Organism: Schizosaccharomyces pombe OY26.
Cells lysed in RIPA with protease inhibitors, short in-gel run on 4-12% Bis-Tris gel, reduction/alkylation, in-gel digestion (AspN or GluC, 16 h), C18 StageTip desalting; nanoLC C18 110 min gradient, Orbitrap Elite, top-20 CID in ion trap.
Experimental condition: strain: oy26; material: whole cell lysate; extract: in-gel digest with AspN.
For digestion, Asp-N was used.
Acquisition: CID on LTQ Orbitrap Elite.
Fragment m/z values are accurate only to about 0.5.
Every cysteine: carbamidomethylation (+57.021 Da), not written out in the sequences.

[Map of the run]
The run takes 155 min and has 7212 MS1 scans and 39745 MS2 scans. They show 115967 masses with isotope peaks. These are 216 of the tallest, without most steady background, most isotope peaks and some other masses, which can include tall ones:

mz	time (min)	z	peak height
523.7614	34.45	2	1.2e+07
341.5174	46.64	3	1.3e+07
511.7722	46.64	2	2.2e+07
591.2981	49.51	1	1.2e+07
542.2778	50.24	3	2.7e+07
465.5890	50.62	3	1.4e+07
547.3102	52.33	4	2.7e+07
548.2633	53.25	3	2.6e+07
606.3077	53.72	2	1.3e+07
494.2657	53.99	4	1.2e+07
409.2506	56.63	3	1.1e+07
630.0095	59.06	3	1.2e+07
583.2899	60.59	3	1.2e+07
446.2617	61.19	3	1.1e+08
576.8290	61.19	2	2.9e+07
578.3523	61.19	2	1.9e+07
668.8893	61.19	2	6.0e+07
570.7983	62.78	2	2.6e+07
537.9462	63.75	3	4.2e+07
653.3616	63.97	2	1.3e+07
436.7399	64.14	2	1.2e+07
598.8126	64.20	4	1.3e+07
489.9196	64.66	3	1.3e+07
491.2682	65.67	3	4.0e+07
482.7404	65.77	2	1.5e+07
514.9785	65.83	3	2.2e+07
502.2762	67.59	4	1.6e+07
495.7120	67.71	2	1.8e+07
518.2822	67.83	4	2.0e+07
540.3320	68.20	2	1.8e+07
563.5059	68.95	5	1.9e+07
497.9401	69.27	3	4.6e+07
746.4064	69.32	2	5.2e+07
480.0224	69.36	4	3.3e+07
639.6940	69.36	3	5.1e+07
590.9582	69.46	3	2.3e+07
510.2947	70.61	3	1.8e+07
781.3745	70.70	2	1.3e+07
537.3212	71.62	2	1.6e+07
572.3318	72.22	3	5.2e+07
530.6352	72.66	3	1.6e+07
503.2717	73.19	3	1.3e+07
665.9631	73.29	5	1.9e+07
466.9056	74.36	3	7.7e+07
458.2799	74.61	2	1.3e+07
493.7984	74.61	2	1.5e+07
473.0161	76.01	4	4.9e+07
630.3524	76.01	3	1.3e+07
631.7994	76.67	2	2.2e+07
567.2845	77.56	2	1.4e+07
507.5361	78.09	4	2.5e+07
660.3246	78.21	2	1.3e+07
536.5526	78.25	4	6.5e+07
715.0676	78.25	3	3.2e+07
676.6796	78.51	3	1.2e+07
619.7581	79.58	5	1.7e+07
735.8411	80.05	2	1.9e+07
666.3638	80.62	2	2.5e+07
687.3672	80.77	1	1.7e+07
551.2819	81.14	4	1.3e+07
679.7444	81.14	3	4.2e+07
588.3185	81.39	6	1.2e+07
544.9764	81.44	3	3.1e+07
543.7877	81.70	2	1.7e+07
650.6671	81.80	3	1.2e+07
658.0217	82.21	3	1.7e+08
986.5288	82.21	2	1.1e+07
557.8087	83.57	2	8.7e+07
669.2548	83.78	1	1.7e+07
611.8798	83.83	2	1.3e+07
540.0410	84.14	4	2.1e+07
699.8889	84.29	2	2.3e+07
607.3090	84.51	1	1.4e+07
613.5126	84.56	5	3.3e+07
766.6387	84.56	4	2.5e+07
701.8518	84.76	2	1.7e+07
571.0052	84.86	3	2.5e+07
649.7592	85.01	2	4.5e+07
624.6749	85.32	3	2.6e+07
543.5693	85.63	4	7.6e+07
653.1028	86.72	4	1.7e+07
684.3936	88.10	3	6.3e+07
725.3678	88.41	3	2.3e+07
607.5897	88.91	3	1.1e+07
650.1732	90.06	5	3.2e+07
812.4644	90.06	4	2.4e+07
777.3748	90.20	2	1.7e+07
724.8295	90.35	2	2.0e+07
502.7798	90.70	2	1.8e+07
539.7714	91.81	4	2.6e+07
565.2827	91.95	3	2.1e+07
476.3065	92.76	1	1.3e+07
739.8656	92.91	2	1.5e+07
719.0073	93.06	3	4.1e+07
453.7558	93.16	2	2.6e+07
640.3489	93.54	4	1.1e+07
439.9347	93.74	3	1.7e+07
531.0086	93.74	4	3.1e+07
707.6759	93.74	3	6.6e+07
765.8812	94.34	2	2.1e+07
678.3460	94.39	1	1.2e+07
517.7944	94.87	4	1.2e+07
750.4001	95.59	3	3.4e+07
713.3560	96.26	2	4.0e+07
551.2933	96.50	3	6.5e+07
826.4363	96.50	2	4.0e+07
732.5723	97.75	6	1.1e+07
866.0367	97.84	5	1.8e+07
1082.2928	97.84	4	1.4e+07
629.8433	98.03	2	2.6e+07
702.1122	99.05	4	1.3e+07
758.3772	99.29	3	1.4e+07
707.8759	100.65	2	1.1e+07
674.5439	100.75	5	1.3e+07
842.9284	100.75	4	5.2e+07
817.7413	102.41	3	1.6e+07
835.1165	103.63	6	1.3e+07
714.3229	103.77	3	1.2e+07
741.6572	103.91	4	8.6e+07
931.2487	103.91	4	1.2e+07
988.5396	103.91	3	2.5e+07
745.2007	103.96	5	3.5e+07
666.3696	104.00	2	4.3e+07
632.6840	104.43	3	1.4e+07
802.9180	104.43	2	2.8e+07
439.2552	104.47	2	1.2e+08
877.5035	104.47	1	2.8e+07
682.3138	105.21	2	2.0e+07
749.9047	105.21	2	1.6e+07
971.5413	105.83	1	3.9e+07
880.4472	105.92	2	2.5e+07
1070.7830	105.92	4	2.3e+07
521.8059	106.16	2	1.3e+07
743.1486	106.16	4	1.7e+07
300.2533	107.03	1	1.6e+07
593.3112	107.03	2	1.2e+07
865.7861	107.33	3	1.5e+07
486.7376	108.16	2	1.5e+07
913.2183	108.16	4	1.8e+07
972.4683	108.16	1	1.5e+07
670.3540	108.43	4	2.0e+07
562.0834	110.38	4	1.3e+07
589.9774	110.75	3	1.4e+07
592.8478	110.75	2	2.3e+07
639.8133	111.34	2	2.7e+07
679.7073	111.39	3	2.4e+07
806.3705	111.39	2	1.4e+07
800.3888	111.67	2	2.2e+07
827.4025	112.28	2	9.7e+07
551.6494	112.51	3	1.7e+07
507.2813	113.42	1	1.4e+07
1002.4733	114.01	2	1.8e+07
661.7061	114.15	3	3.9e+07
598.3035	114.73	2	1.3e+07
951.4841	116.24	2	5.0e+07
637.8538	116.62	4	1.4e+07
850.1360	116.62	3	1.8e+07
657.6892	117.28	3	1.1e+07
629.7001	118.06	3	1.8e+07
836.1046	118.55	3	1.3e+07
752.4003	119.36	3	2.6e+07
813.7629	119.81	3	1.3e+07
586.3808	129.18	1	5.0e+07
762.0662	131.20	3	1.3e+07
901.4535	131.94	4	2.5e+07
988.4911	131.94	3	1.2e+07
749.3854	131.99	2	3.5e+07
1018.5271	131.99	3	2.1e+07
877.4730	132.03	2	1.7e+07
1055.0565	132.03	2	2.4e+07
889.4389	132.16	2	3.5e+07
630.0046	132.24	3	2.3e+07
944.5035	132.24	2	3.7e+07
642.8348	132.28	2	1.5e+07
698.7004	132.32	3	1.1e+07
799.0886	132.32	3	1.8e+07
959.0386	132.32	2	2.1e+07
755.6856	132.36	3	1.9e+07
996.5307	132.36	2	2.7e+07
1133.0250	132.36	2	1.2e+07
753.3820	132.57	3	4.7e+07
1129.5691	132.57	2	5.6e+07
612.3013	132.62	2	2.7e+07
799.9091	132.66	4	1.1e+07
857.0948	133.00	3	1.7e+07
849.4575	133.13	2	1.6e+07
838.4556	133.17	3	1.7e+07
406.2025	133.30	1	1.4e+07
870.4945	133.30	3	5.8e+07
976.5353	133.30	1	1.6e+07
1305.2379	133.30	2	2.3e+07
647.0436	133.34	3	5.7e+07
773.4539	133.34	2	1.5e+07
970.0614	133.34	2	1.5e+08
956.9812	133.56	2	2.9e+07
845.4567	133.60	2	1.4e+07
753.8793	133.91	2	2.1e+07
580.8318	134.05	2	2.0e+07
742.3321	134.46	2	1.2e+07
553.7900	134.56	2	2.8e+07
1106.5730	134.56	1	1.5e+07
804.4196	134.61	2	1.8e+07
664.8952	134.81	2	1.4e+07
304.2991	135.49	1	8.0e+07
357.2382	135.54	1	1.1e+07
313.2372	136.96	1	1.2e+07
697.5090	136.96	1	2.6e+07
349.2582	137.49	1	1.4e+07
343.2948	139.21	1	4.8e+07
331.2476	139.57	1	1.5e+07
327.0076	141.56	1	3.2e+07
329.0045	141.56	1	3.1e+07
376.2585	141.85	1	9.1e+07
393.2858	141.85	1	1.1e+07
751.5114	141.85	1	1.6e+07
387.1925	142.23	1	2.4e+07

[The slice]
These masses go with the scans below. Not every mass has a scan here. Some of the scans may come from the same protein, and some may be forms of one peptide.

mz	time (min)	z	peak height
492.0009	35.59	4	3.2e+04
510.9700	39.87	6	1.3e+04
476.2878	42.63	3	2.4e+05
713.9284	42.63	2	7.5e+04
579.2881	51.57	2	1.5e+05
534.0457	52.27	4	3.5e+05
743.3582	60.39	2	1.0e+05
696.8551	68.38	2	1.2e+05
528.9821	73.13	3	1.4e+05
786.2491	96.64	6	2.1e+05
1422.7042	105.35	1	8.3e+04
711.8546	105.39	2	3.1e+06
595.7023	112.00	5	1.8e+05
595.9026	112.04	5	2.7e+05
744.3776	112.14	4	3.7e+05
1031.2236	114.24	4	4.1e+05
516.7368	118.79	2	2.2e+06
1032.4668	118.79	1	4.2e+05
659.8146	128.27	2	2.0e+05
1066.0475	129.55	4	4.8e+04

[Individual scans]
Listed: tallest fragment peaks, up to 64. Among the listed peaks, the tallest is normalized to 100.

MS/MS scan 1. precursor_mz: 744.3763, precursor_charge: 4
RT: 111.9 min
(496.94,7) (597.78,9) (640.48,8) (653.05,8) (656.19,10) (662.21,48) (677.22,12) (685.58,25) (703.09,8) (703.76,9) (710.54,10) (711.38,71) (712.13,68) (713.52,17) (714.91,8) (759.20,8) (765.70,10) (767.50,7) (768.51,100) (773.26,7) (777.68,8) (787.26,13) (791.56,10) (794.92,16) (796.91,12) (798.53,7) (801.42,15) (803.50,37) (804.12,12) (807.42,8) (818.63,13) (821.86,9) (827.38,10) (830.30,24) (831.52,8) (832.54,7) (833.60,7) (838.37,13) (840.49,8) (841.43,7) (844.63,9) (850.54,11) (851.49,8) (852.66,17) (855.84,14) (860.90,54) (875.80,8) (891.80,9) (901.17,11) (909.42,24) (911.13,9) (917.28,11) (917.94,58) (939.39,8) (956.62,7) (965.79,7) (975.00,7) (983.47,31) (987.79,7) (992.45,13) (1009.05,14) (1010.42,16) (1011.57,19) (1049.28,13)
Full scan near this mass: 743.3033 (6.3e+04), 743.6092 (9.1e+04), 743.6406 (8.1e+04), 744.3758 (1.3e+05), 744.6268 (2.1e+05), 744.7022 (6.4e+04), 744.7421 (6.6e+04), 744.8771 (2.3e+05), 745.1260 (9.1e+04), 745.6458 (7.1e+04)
Sequence: DLLHETETAMNNALVEIDDYGKVKKQ
Conf.: confident, 99%
What each peak is: 850.54 -> y7, 711.38 -> y12++, 803.50 -> y14++, 860.90 -> y15++, 917.94 -> y16++, 983.47 -> y17++, 838.37 -> b7, 939.39 -> b8, 1010.42 -> b9, 685.58 -> b12++, 777.68 -> b14++, 992.45 -> b9-H2O

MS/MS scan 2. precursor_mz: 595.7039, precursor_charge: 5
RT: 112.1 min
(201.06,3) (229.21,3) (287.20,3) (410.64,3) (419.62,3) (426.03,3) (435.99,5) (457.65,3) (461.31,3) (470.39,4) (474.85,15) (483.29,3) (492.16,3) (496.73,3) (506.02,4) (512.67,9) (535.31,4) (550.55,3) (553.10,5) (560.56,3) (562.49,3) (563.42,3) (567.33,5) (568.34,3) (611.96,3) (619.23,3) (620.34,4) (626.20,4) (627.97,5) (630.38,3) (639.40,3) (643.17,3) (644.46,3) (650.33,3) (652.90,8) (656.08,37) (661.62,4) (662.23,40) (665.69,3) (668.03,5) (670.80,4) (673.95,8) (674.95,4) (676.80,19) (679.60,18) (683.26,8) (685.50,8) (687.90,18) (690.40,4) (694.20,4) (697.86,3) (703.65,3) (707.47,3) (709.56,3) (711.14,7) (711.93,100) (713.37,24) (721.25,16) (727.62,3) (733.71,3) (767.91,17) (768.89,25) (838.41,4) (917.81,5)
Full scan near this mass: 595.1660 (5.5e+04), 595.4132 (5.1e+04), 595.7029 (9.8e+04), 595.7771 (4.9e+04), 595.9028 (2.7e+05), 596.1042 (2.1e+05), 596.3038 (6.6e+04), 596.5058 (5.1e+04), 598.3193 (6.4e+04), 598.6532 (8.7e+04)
Sequence: DLLHETETAMNNALVEIDDYGKVKKQ
Conf.: confident, 99%
What each peak is: 630.38 -> y5, 662.23 -> y11++, 767.91 -> y13++, 512.67 -> y13+++, 656.08 -> y17+++, 679.60 -> y18+++, 713.37 -> y19+++, 229.21 -> b2, 838.41 -> b7, 685.50 -> b12++, 721.25 -> b13++

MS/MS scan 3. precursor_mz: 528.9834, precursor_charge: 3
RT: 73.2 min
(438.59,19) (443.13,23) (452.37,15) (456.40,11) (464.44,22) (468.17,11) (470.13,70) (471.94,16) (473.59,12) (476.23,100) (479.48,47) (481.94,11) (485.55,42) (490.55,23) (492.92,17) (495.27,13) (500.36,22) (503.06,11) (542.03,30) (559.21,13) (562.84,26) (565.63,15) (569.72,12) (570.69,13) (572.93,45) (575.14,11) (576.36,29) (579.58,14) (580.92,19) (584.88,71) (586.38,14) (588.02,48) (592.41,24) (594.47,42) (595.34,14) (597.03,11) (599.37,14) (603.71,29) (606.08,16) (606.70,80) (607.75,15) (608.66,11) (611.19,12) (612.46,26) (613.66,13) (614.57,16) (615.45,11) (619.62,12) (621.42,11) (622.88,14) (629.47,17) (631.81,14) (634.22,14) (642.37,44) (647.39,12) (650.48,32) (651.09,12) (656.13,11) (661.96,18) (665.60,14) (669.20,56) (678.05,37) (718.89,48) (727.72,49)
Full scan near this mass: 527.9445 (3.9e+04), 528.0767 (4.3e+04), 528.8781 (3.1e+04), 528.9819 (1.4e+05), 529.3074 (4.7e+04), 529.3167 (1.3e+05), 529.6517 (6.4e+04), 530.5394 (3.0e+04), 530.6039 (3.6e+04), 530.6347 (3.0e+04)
Sequence: unidentified

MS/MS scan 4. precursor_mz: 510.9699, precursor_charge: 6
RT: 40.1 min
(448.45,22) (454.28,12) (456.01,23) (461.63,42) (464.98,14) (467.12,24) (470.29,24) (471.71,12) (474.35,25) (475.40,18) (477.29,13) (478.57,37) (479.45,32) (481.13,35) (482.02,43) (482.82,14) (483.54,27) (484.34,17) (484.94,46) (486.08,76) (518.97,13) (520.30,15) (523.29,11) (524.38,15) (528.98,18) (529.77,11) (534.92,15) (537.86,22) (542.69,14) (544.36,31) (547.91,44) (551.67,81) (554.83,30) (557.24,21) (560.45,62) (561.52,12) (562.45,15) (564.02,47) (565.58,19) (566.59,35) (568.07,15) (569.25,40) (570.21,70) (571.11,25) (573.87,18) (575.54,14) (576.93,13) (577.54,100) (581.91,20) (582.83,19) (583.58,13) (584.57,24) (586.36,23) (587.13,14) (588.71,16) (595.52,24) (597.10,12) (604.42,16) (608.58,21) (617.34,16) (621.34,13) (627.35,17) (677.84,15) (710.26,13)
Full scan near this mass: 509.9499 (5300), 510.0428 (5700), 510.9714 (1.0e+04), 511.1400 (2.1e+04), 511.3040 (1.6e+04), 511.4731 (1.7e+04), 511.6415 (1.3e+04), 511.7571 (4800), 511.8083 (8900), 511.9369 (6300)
Sequence: no confident match

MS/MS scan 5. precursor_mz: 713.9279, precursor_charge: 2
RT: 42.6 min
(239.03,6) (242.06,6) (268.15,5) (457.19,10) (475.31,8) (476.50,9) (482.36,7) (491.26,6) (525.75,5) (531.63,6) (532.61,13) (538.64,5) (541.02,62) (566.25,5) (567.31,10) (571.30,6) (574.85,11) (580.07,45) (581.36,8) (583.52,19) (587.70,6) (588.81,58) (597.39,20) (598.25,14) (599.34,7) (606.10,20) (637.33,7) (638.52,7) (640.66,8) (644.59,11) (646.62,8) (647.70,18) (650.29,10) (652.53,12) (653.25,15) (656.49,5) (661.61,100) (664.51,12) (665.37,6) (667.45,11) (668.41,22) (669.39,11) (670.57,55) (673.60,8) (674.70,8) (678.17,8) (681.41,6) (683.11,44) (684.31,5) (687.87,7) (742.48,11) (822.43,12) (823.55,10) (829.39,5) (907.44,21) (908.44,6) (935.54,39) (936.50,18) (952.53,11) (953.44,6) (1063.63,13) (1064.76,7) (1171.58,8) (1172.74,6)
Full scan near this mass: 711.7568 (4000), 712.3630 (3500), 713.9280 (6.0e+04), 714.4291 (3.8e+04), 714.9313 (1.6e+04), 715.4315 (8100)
Sequence: VRSRVSPGLKLQS
Conf.: confident, 99%
What each peak is: 475.31 -> y4, 742.48 -> y7, 829.39 -> y8, 1171.58 -> y11, 664.51 -> y12++, 952.53 -> b9, 541.02 -> b10++, 597.39 -> b11++, 661.61 -> b12++, 457.19 -> y4-H2O, 571.30 -> y5-NH3, 239.03 -> b2-NH3, 482.36 -> b4-NH3, 581.36 -> b5-NH3, 667.45 -> b6-H2O, 668.41 -> b6-NH3, 822.43 -> b8-NH3, 935.54 -> b9-NH3, 1063.63 -> b10-NH3, 669.39 -> b6-NH3 iso1, 936.50 -> b9-NH3 iso1, 953.44 -> b9 iso1, 1064.76 -> b10-NH3 iso1, 1172.74 -> y11 iso1

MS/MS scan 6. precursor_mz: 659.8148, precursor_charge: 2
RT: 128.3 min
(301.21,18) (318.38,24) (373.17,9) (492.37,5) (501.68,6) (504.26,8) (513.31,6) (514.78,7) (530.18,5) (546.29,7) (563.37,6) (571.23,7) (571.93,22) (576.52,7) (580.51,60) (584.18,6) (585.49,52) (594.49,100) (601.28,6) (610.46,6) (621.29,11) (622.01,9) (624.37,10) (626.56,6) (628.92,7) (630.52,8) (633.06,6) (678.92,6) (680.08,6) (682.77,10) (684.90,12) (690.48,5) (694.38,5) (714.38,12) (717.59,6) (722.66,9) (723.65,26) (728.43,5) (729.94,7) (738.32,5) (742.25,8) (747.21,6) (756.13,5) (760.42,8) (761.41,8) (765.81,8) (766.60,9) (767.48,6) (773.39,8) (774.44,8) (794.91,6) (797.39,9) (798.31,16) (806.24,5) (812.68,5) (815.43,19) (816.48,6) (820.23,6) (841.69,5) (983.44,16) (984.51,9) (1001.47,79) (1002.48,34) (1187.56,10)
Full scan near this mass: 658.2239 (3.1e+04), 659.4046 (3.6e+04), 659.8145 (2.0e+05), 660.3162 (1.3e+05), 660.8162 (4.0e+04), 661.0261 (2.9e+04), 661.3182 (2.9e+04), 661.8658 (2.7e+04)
Sequence: DLFHSGGTWWL
Conf.: confident, 99%
What each peak is: 318.38 -> y2, 504.26 -> y3, 513.31 -> b4, 714.38 -> b7, 815.43 -> b8, 1001.47 -> b9, 1187.56 -> b10, 594.49 -> b10++, 797.39 -> b8-H2O, 983.44 -> b9-H2O, 585.49 -> b10-H2O++, 816.48 -> b8 iso1, 984.51 -> b9-H2O iso1, 1002.48 -> b9 iso1

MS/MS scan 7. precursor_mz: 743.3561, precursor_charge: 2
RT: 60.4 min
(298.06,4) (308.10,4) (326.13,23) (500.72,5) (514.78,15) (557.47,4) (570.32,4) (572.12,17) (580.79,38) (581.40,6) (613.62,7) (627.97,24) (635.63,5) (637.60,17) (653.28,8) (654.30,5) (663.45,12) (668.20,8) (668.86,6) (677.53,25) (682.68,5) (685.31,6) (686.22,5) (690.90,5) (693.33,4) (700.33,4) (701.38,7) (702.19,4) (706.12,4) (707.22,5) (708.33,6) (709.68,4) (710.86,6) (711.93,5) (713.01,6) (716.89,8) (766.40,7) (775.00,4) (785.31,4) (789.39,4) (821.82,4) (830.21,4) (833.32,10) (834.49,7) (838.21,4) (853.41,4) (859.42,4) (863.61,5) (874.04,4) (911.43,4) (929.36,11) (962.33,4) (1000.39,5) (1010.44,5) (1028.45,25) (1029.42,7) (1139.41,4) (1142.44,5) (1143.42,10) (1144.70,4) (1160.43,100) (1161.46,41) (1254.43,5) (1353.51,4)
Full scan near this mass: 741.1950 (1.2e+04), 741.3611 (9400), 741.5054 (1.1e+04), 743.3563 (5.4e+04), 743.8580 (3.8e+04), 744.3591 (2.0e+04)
Sequence: DPIPTEGKTAEDVN
Conf.: confident, 99%
What each peak is: 833.32 -> y8, 962.33 -> y9, 1160.43 -> y11, 580.79 -> y11++, 637.60 -> y12++, 326.13 -> b3, 653.28 -> b6, 1010.44 -> b10, 1139.41 -> b11, 1254.43 -> b12, 627.97 -> b12++, 1142.44 -> y11-H2O, 1143.42 -> y11-NH3, 308.10 -> b3-H2O, 298.06 -> a3, 911.43 -> a9, 572.12 -> y11-H2O++ or y11-NH3++, 1161.46 -> y11 iso1

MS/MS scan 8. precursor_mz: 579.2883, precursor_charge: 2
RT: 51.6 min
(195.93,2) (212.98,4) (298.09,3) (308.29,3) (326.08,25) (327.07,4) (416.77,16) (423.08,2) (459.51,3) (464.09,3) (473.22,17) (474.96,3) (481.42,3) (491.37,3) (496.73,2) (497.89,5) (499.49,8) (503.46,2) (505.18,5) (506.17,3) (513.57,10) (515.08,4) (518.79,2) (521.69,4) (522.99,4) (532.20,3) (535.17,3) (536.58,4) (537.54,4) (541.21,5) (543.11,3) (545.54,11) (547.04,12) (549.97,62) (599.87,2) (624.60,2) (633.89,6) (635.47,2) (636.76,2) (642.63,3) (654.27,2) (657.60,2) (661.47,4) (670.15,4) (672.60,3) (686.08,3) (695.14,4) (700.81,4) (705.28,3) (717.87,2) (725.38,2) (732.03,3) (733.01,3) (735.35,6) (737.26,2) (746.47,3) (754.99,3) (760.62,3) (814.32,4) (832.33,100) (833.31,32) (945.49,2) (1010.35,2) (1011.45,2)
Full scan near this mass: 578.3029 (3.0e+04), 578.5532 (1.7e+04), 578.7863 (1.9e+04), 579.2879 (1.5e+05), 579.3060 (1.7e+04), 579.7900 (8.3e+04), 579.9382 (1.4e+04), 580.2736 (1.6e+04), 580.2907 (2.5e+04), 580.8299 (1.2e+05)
Relative to scan 7, this peptide measures about 328.14 Da lighter. Shared peaks include that scan's b3 and b10. Shifted by that mass, divided by the ion's charge: that scan's y8 to 505.18 (y5 here), y11 to 832.33 (y8 here), y11++ to 416.77 (y8++ here), y12++ to 473.22 (y9++ here).
Sequence: DPIPTEGKTAE
Conf.: confident, 99%
What each peak is: 505.18 -> y5, 735.35 -> y7, 832.33 -> y8, 416.77 -> y8++, 945.49 -> y9, 473.22 -> y9++, 212.98 -> b2, 326.08 -> b3, 423.08 -> b4, 1010.35 -> b10, 814.32 -> y8-H2O, 298.09 -> a3, 833.31 -> y8 iso1

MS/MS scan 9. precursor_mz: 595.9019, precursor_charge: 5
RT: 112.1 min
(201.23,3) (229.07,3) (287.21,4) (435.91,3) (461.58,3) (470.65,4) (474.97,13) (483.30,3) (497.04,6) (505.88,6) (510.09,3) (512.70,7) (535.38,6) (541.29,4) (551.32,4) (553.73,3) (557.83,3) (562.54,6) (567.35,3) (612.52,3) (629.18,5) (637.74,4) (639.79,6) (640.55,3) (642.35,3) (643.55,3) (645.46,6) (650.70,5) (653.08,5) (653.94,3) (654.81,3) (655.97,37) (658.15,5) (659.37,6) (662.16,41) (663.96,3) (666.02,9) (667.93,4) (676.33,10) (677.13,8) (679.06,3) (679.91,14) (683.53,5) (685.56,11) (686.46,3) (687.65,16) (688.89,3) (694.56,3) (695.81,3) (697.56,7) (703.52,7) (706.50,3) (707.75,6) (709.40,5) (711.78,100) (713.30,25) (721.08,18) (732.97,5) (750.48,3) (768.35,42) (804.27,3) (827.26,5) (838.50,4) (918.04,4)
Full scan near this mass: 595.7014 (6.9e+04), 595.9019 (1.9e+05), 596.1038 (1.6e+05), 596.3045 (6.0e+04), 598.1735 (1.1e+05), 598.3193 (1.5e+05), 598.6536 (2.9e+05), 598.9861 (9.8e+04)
Sequence: DLLHETETAMNNALVEIDDYGKVKKQ at M+1
Conf.: unlikely, 30%
Could also be: DLLHETETAMNNALVEIDDYGKVKKQ[Deamidated] - unlikely, 30%; DLLHETETAMN[Deamidated]NALVEIDDYGKVKKQ - unlikely, 15%; DLLHETETAMNN[Deamidated]ALVEIDDYGKVKKQ - unlikely, 10%
The extra dalton could be deamidation or an isotope peak.
What each peak is (best match): 687.65 -> y6, 662.16 -> y11++, 655.97 -> y17+++, 713.30 -> y19+++, 229.07 -> b2, 709.40 -> b6, 838.50 -> b7, 685.56 -> b12++, 721.08 -> b13++, 676.33 -> b12-H2O++, 711.78 -> b13-H2O++ or y12++, 768.35 -> y13++ or b14-H2O++

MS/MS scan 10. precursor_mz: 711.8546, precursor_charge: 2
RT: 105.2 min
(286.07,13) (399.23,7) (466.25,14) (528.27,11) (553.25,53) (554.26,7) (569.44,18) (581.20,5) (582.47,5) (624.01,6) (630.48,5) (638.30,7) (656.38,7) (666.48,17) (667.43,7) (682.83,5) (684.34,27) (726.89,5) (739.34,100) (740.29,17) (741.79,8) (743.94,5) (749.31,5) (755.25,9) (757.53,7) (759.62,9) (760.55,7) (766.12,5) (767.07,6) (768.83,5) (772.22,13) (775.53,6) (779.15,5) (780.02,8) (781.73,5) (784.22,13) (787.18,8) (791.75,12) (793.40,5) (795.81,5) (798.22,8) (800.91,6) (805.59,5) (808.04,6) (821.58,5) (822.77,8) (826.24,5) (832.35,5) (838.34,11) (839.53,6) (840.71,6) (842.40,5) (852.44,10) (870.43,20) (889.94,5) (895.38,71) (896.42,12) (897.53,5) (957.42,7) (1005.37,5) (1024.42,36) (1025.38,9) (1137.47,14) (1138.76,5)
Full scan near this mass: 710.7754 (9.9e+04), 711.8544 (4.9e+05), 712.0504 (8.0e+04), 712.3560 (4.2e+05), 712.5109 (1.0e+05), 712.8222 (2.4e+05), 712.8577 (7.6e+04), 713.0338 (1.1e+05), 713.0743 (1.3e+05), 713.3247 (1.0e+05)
Sequence: DGLLEGVWSYQR
Conf.: confident, 99%
What each peak is: 466.25 -> y3, 553.25 -> y4, 739.34 -> y5, 838.34 -> y6, 895.38 -> y7, 1024.42 -> y8, 1137.47 -> y9, 569.44 -> y9++, 286.07 -> b3, 399.23 -> b4, 528.27 -> b5, 684.34 -> b7, 870.43 -> b8, 957.42 -> b9, 852.44 -> b8-H2O, 656.38 -> a7, 842.40 -> a8, 554.26 -> y4 iso1, 740.29 -> y5 iso1, 839.53 -> y6 iso1, 896.42 -> y7 iso1, 1025.38 -> y8 iso1

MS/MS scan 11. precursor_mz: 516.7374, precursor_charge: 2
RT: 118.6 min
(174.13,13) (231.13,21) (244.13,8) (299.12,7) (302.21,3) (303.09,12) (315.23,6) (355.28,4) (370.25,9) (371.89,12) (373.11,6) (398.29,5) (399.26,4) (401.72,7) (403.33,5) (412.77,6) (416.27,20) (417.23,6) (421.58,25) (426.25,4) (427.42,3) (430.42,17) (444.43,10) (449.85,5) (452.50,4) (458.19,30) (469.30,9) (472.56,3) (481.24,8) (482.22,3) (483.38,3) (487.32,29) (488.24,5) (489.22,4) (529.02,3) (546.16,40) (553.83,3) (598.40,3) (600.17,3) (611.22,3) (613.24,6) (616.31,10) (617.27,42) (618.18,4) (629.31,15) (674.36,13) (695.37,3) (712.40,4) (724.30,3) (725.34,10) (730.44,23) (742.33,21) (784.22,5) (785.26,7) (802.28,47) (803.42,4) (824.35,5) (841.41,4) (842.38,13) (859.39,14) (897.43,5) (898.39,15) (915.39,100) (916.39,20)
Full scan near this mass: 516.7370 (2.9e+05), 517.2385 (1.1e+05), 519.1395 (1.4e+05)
Sequence: [Acetyl]-MENEAGQLV
Conf.: confident, 99%
What each peak is: 231.13 -> y2, 416.27 -> y4, 487.32 -> y5, 616.31 -> y6, 730.44 -> y7, 859.39 -> y8, 174.13 -> b1, 303.09 -> b2, 546.16 -> b4, 617.27 -> b5, 674.36 -> b6, 802.28 -> b7, 915.39 -> b8, 469.30 -> y5-H2O, 598.40 -> y6-H2O, 712.40 -> y7-H2O, 841.41 -> y8-H2O, 842.38 -> y8-NH3, 600.17 -> b5-NH3, 784.22 -> b7-H2O, 785.26 -> b7-NH3, 897.43 -> b8-H2O, 898.39 -> b8-NH3, 488.24 -> y5 iso1, 618.18 -> b5 iso1, 803.42 -> b7 iso1, 916.39 -> b8 iso1

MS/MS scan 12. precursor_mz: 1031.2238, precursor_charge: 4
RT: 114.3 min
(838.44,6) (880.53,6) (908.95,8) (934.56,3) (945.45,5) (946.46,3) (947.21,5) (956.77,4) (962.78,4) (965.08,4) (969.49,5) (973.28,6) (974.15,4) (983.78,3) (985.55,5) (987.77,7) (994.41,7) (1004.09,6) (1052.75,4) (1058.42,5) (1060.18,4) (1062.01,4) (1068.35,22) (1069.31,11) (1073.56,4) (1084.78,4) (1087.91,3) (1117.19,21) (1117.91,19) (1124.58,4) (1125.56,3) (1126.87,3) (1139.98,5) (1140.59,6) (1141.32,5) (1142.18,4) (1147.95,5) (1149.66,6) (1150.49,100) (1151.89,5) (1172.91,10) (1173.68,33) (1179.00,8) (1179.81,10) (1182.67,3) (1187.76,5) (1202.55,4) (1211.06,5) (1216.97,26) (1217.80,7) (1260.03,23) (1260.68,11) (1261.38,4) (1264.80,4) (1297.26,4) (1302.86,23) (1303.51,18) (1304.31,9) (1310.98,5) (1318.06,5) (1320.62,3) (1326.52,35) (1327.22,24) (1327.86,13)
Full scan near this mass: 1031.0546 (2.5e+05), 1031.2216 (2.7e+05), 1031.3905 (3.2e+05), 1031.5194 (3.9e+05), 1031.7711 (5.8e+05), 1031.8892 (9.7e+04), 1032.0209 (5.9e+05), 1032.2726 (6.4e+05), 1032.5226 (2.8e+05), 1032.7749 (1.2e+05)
Sequence: none found

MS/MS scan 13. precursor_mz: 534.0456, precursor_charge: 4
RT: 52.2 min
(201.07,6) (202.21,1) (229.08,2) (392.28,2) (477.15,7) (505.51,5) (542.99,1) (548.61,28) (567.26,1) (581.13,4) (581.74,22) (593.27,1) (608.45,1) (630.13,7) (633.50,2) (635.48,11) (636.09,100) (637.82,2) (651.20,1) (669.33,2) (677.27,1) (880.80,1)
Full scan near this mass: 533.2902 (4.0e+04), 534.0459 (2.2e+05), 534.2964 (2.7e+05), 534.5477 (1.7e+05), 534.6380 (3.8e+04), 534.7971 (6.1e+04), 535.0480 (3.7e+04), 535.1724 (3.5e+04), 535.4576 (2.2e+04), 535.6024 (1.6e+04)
Sequence: DLYVPRKCSATNRIIQAK
Conf.: possible, 60%
What each peak is: 548.61 -> y14+++, 581.74 -> y15+++, 636.09 -> y16+++, 229.08 -> b2

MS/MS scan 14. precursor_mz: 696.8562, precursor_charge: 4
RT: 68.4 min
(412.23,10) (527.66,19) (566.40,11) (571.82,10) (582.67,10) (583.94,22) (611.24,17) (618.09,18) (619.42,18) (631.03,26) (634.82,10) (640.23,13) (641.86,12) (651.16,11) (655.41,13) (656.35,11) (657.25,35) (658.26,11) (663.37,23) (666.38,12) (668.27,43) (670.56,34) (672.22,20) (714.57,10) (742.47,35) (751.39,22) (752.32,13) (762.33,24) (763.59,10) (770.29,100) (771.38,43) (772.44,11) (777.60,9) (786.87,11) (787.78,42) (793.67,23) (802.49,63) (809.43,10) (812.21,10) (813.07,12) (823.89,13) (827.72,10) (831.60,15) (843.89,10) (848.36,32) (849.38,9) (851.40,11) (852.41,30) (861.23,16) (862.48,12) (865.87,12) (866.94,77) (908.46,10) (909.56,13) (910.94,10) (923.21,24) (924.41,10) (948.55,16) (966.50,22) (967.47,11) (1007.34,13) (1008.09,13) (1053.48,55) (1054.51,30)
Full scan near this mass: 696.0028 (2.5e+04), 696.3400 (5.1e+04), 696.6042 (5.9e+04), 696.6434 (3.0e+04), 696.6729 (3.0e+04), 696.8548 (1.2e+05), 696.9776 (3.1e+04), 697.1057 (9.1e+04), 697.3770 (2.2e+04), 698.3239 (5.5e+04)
Sequence: DAEGRQIPGEKTTYAISGFVRSKGES at M+1
Conf.: confident, 99%
What each peak is: 663.37 -> y6, 762.33 -> y7, 966.50 -> y9, 583.94 -> y11++, 751.39 -> y14++, 657.25 -> b6, 770.29 -> b7, 641.86 -> b12++, 809.43 -> b15++, 640.23 -> b6-NH3, 865.87 -> y16++ or b16++, 909.56 -> b17++ or y8, 1053.48 -> y10 or b10, 658.26 -> b6 iso1, 771.38 -> b7 iso1, 967.47 -> y9 iso1

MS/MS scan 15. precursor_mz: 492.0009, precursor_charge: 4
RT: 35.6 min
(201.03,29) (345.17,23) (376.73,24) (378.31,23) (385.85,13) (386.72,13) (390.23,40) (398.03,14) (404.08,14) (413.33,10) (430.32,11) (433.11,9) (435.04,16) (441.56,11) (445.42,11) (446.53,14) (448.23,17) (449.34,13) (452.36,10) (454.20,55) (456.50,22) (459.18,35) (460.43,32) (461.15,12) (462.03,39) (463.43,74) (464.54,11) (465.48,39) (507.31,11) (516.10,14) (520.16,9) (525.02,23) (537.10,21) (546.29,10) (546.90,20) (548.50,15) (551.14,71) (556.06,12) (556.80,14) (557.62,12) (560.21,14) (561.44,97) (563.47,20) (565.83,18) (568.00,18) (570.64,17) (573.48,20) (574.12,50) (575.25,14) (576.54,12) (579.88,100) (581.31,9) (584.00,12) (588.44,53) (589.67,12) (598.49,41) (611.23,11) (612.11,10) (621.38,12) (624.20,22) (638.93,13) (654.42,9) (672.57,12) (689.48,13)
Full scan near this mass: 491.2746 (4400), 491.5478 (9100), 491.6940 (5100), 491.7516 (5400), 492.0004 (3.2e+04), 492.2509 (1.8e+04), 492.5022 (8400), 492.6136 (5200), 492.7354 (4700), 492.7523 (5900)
Sequence: DIQRKEFETENGKNTR
Conf.: confident, 99%
What each peak is: 390.23 -> y3, 689.48 -> y6, 525.02 -> y9++, 598.49 -> y10++, 579.88 -> y14+++, 459.18 -> b7++, 574.12 -> b9++, 638.93 -> b10++

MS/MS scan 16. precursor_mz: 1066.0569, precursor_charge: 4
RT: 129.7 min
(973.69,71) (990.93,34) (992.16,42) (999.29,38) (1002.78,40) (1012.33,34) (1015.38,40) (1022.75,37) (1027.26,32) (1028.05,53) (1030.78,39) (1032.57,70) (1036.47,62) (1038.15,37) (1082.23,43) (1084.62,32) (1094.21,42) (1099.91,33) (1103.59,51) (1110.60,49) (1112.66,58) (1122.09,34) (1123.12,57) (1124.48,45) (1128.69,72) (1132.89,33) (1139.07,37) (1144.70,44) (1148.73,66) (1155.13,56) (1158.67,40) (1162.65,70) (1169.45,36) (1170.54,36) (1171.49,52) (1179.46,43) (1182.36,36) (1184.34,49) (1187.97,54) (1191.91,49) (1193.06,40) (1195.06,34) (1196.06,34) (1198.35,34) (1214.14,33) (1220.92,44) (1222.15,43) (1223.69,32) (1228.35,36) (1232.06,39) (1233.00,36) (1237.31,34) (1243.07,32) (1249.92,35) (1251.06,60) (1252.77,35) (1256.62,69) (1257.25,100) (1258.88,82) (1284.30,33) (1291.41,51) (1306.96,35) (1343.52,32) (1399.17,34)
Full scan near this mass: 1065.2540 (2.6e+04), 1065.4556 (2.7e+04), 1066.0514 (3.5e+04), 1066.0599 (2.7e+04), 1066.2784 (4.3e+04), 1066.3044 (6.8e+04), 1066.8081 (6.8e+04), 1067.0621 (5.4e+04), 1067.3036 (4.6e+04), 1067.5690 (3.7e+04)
Sequence: unidentified

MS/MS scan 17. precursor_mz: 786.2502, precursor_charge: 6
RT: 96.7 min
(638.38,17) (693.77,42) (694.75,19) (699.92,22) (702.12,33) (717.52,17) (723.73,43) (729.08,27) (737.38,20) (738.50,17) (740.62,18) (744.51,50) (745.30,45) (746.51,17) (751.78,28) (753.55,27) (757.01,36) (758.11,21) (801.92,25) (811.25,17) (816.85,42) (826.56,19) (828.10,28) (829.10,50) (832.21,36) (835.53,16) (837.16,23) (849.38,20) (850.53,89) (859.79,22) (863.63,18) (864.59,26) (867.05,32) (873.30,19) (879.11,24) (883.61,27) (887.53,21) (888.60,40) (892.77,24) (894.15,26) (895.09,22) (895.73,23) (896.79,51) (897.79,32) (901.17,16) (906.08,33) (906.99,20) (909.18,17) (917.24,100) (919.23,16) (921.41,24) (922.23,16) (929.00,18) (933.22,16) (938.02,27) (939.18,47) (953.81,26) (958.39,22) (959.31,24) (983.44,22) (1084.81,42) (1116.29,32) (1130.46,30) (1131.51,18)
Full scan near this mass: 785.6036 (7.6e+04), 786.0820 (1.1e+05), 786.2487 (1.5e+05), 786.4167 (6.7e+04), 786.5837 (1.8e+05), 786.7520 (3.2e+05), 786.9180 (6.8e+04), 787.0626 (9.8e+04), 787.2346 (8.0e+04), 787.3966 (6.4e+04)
Sequence: not identified

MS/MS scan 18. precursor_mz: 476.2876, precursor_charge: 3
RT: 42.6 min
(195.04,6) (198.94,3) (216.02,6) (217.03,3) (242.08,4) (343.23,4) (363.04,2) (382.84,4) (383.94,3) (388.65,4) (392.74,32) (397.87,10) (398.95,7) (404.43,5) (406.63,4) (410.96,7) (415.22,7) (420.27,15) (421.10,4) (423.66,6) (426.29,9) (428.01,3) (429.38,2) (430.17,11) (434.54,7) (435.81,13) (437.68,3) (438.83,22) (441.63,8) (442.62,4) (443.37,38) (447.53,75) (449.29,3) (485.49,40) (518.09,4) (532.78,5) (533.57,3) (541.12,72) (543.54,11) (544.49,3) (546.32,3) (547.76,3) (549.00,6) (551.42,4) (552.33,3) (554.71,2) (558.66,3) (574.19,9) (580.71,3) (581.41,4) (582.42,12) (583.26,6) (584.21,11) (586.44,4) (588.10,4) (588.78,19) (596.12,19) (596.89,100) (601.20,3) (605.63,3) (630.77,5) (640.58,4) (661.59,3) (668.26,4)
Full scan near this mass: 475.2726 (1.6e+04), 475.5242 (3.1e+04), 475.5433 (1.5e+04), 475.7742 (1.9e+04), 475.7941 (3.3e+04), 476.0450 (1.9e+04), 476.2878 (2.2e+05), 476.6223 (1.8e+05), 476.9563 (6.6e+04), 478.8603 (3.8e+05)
Sequence: VRSRVSPGLKLQS
Conf.: confident, 99%
What each peak is: 443.37 -> y12+++, 420.27 -> b8++, 541.12 -> b10++, 441.63 -> b12+++

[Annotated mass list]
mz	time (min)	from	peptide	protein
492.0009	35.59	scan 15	DIQRKEFETENGKNTR	SPAC17A2.14
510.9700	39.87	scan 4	not assigned	-
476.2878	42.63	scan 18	VRSRVSPGLKLQS	pps1
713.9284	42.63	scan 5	VRSRVSPGLKLQS	pps1
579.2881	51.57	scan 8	DPIPTEGKTAE	SPAC1851.02
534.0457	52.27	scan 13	DLYVPRKCSATNRIIQAK (uncertain)	rps21, if the peptide is right
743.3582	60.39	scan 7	DPIPTEGKTAEDVN	SPAC1851.02
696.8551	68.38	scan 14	DAEGRQIPGEKTTYAISGFVRSKGES at M+1	rps21
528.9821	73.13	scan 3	not assigned	-
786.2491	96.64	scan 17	not assigned	-
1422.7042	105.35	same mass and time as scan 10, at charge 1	DGLLEGVWSYQR	rps21
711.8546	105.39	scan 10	DGLLEGVWSYQR	rps21
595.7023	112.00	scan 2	DLLHETETAMNNALVEIDDYGKVKKQ	SPAC1851.02
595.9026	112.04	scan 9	DLLHETETAMNNALVEIDDYGKVKKQ at M+1 (uncertain)	SPAC1851.02
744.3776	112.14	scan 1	DLLHETETAMNNALVEIDDYGKVKKQ	SPAC1851.02
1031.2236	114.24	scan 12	not assigned	-
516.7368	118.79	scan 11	[Acetyl]-MENEAGQLV	rps21
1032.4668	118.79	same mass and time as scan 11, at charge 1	[Acetyl]-MENEAGQLV	rps21
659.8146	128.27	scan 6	DLFHSGGTWWL	SPAC17A2.14
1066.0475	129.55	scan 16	not assigned	-

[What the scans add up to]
- Scans 1, 2, 7, 8 and 9: 3 peptides of Uncharacterized acyltransferase C1851.02 (SPAC1851.02, Q9US20). These scans cover residues 240-279 of its 279 residues.
- Scans 6 and 15: 2 peptides of Putative metal ion transporter C17A12.14 (SPAC17A2.14, O13779). These scans cover residues 121-136 and 298-308 of its 617 residues.
- Scans 10, 11 and 14: 3 peptides of Small ribosomal subunit protein eS21 (rps21, P05764). These scans cover residues 1-9, 40-65 and 76-87 of its 87 residues. Scan 13 may belong here too.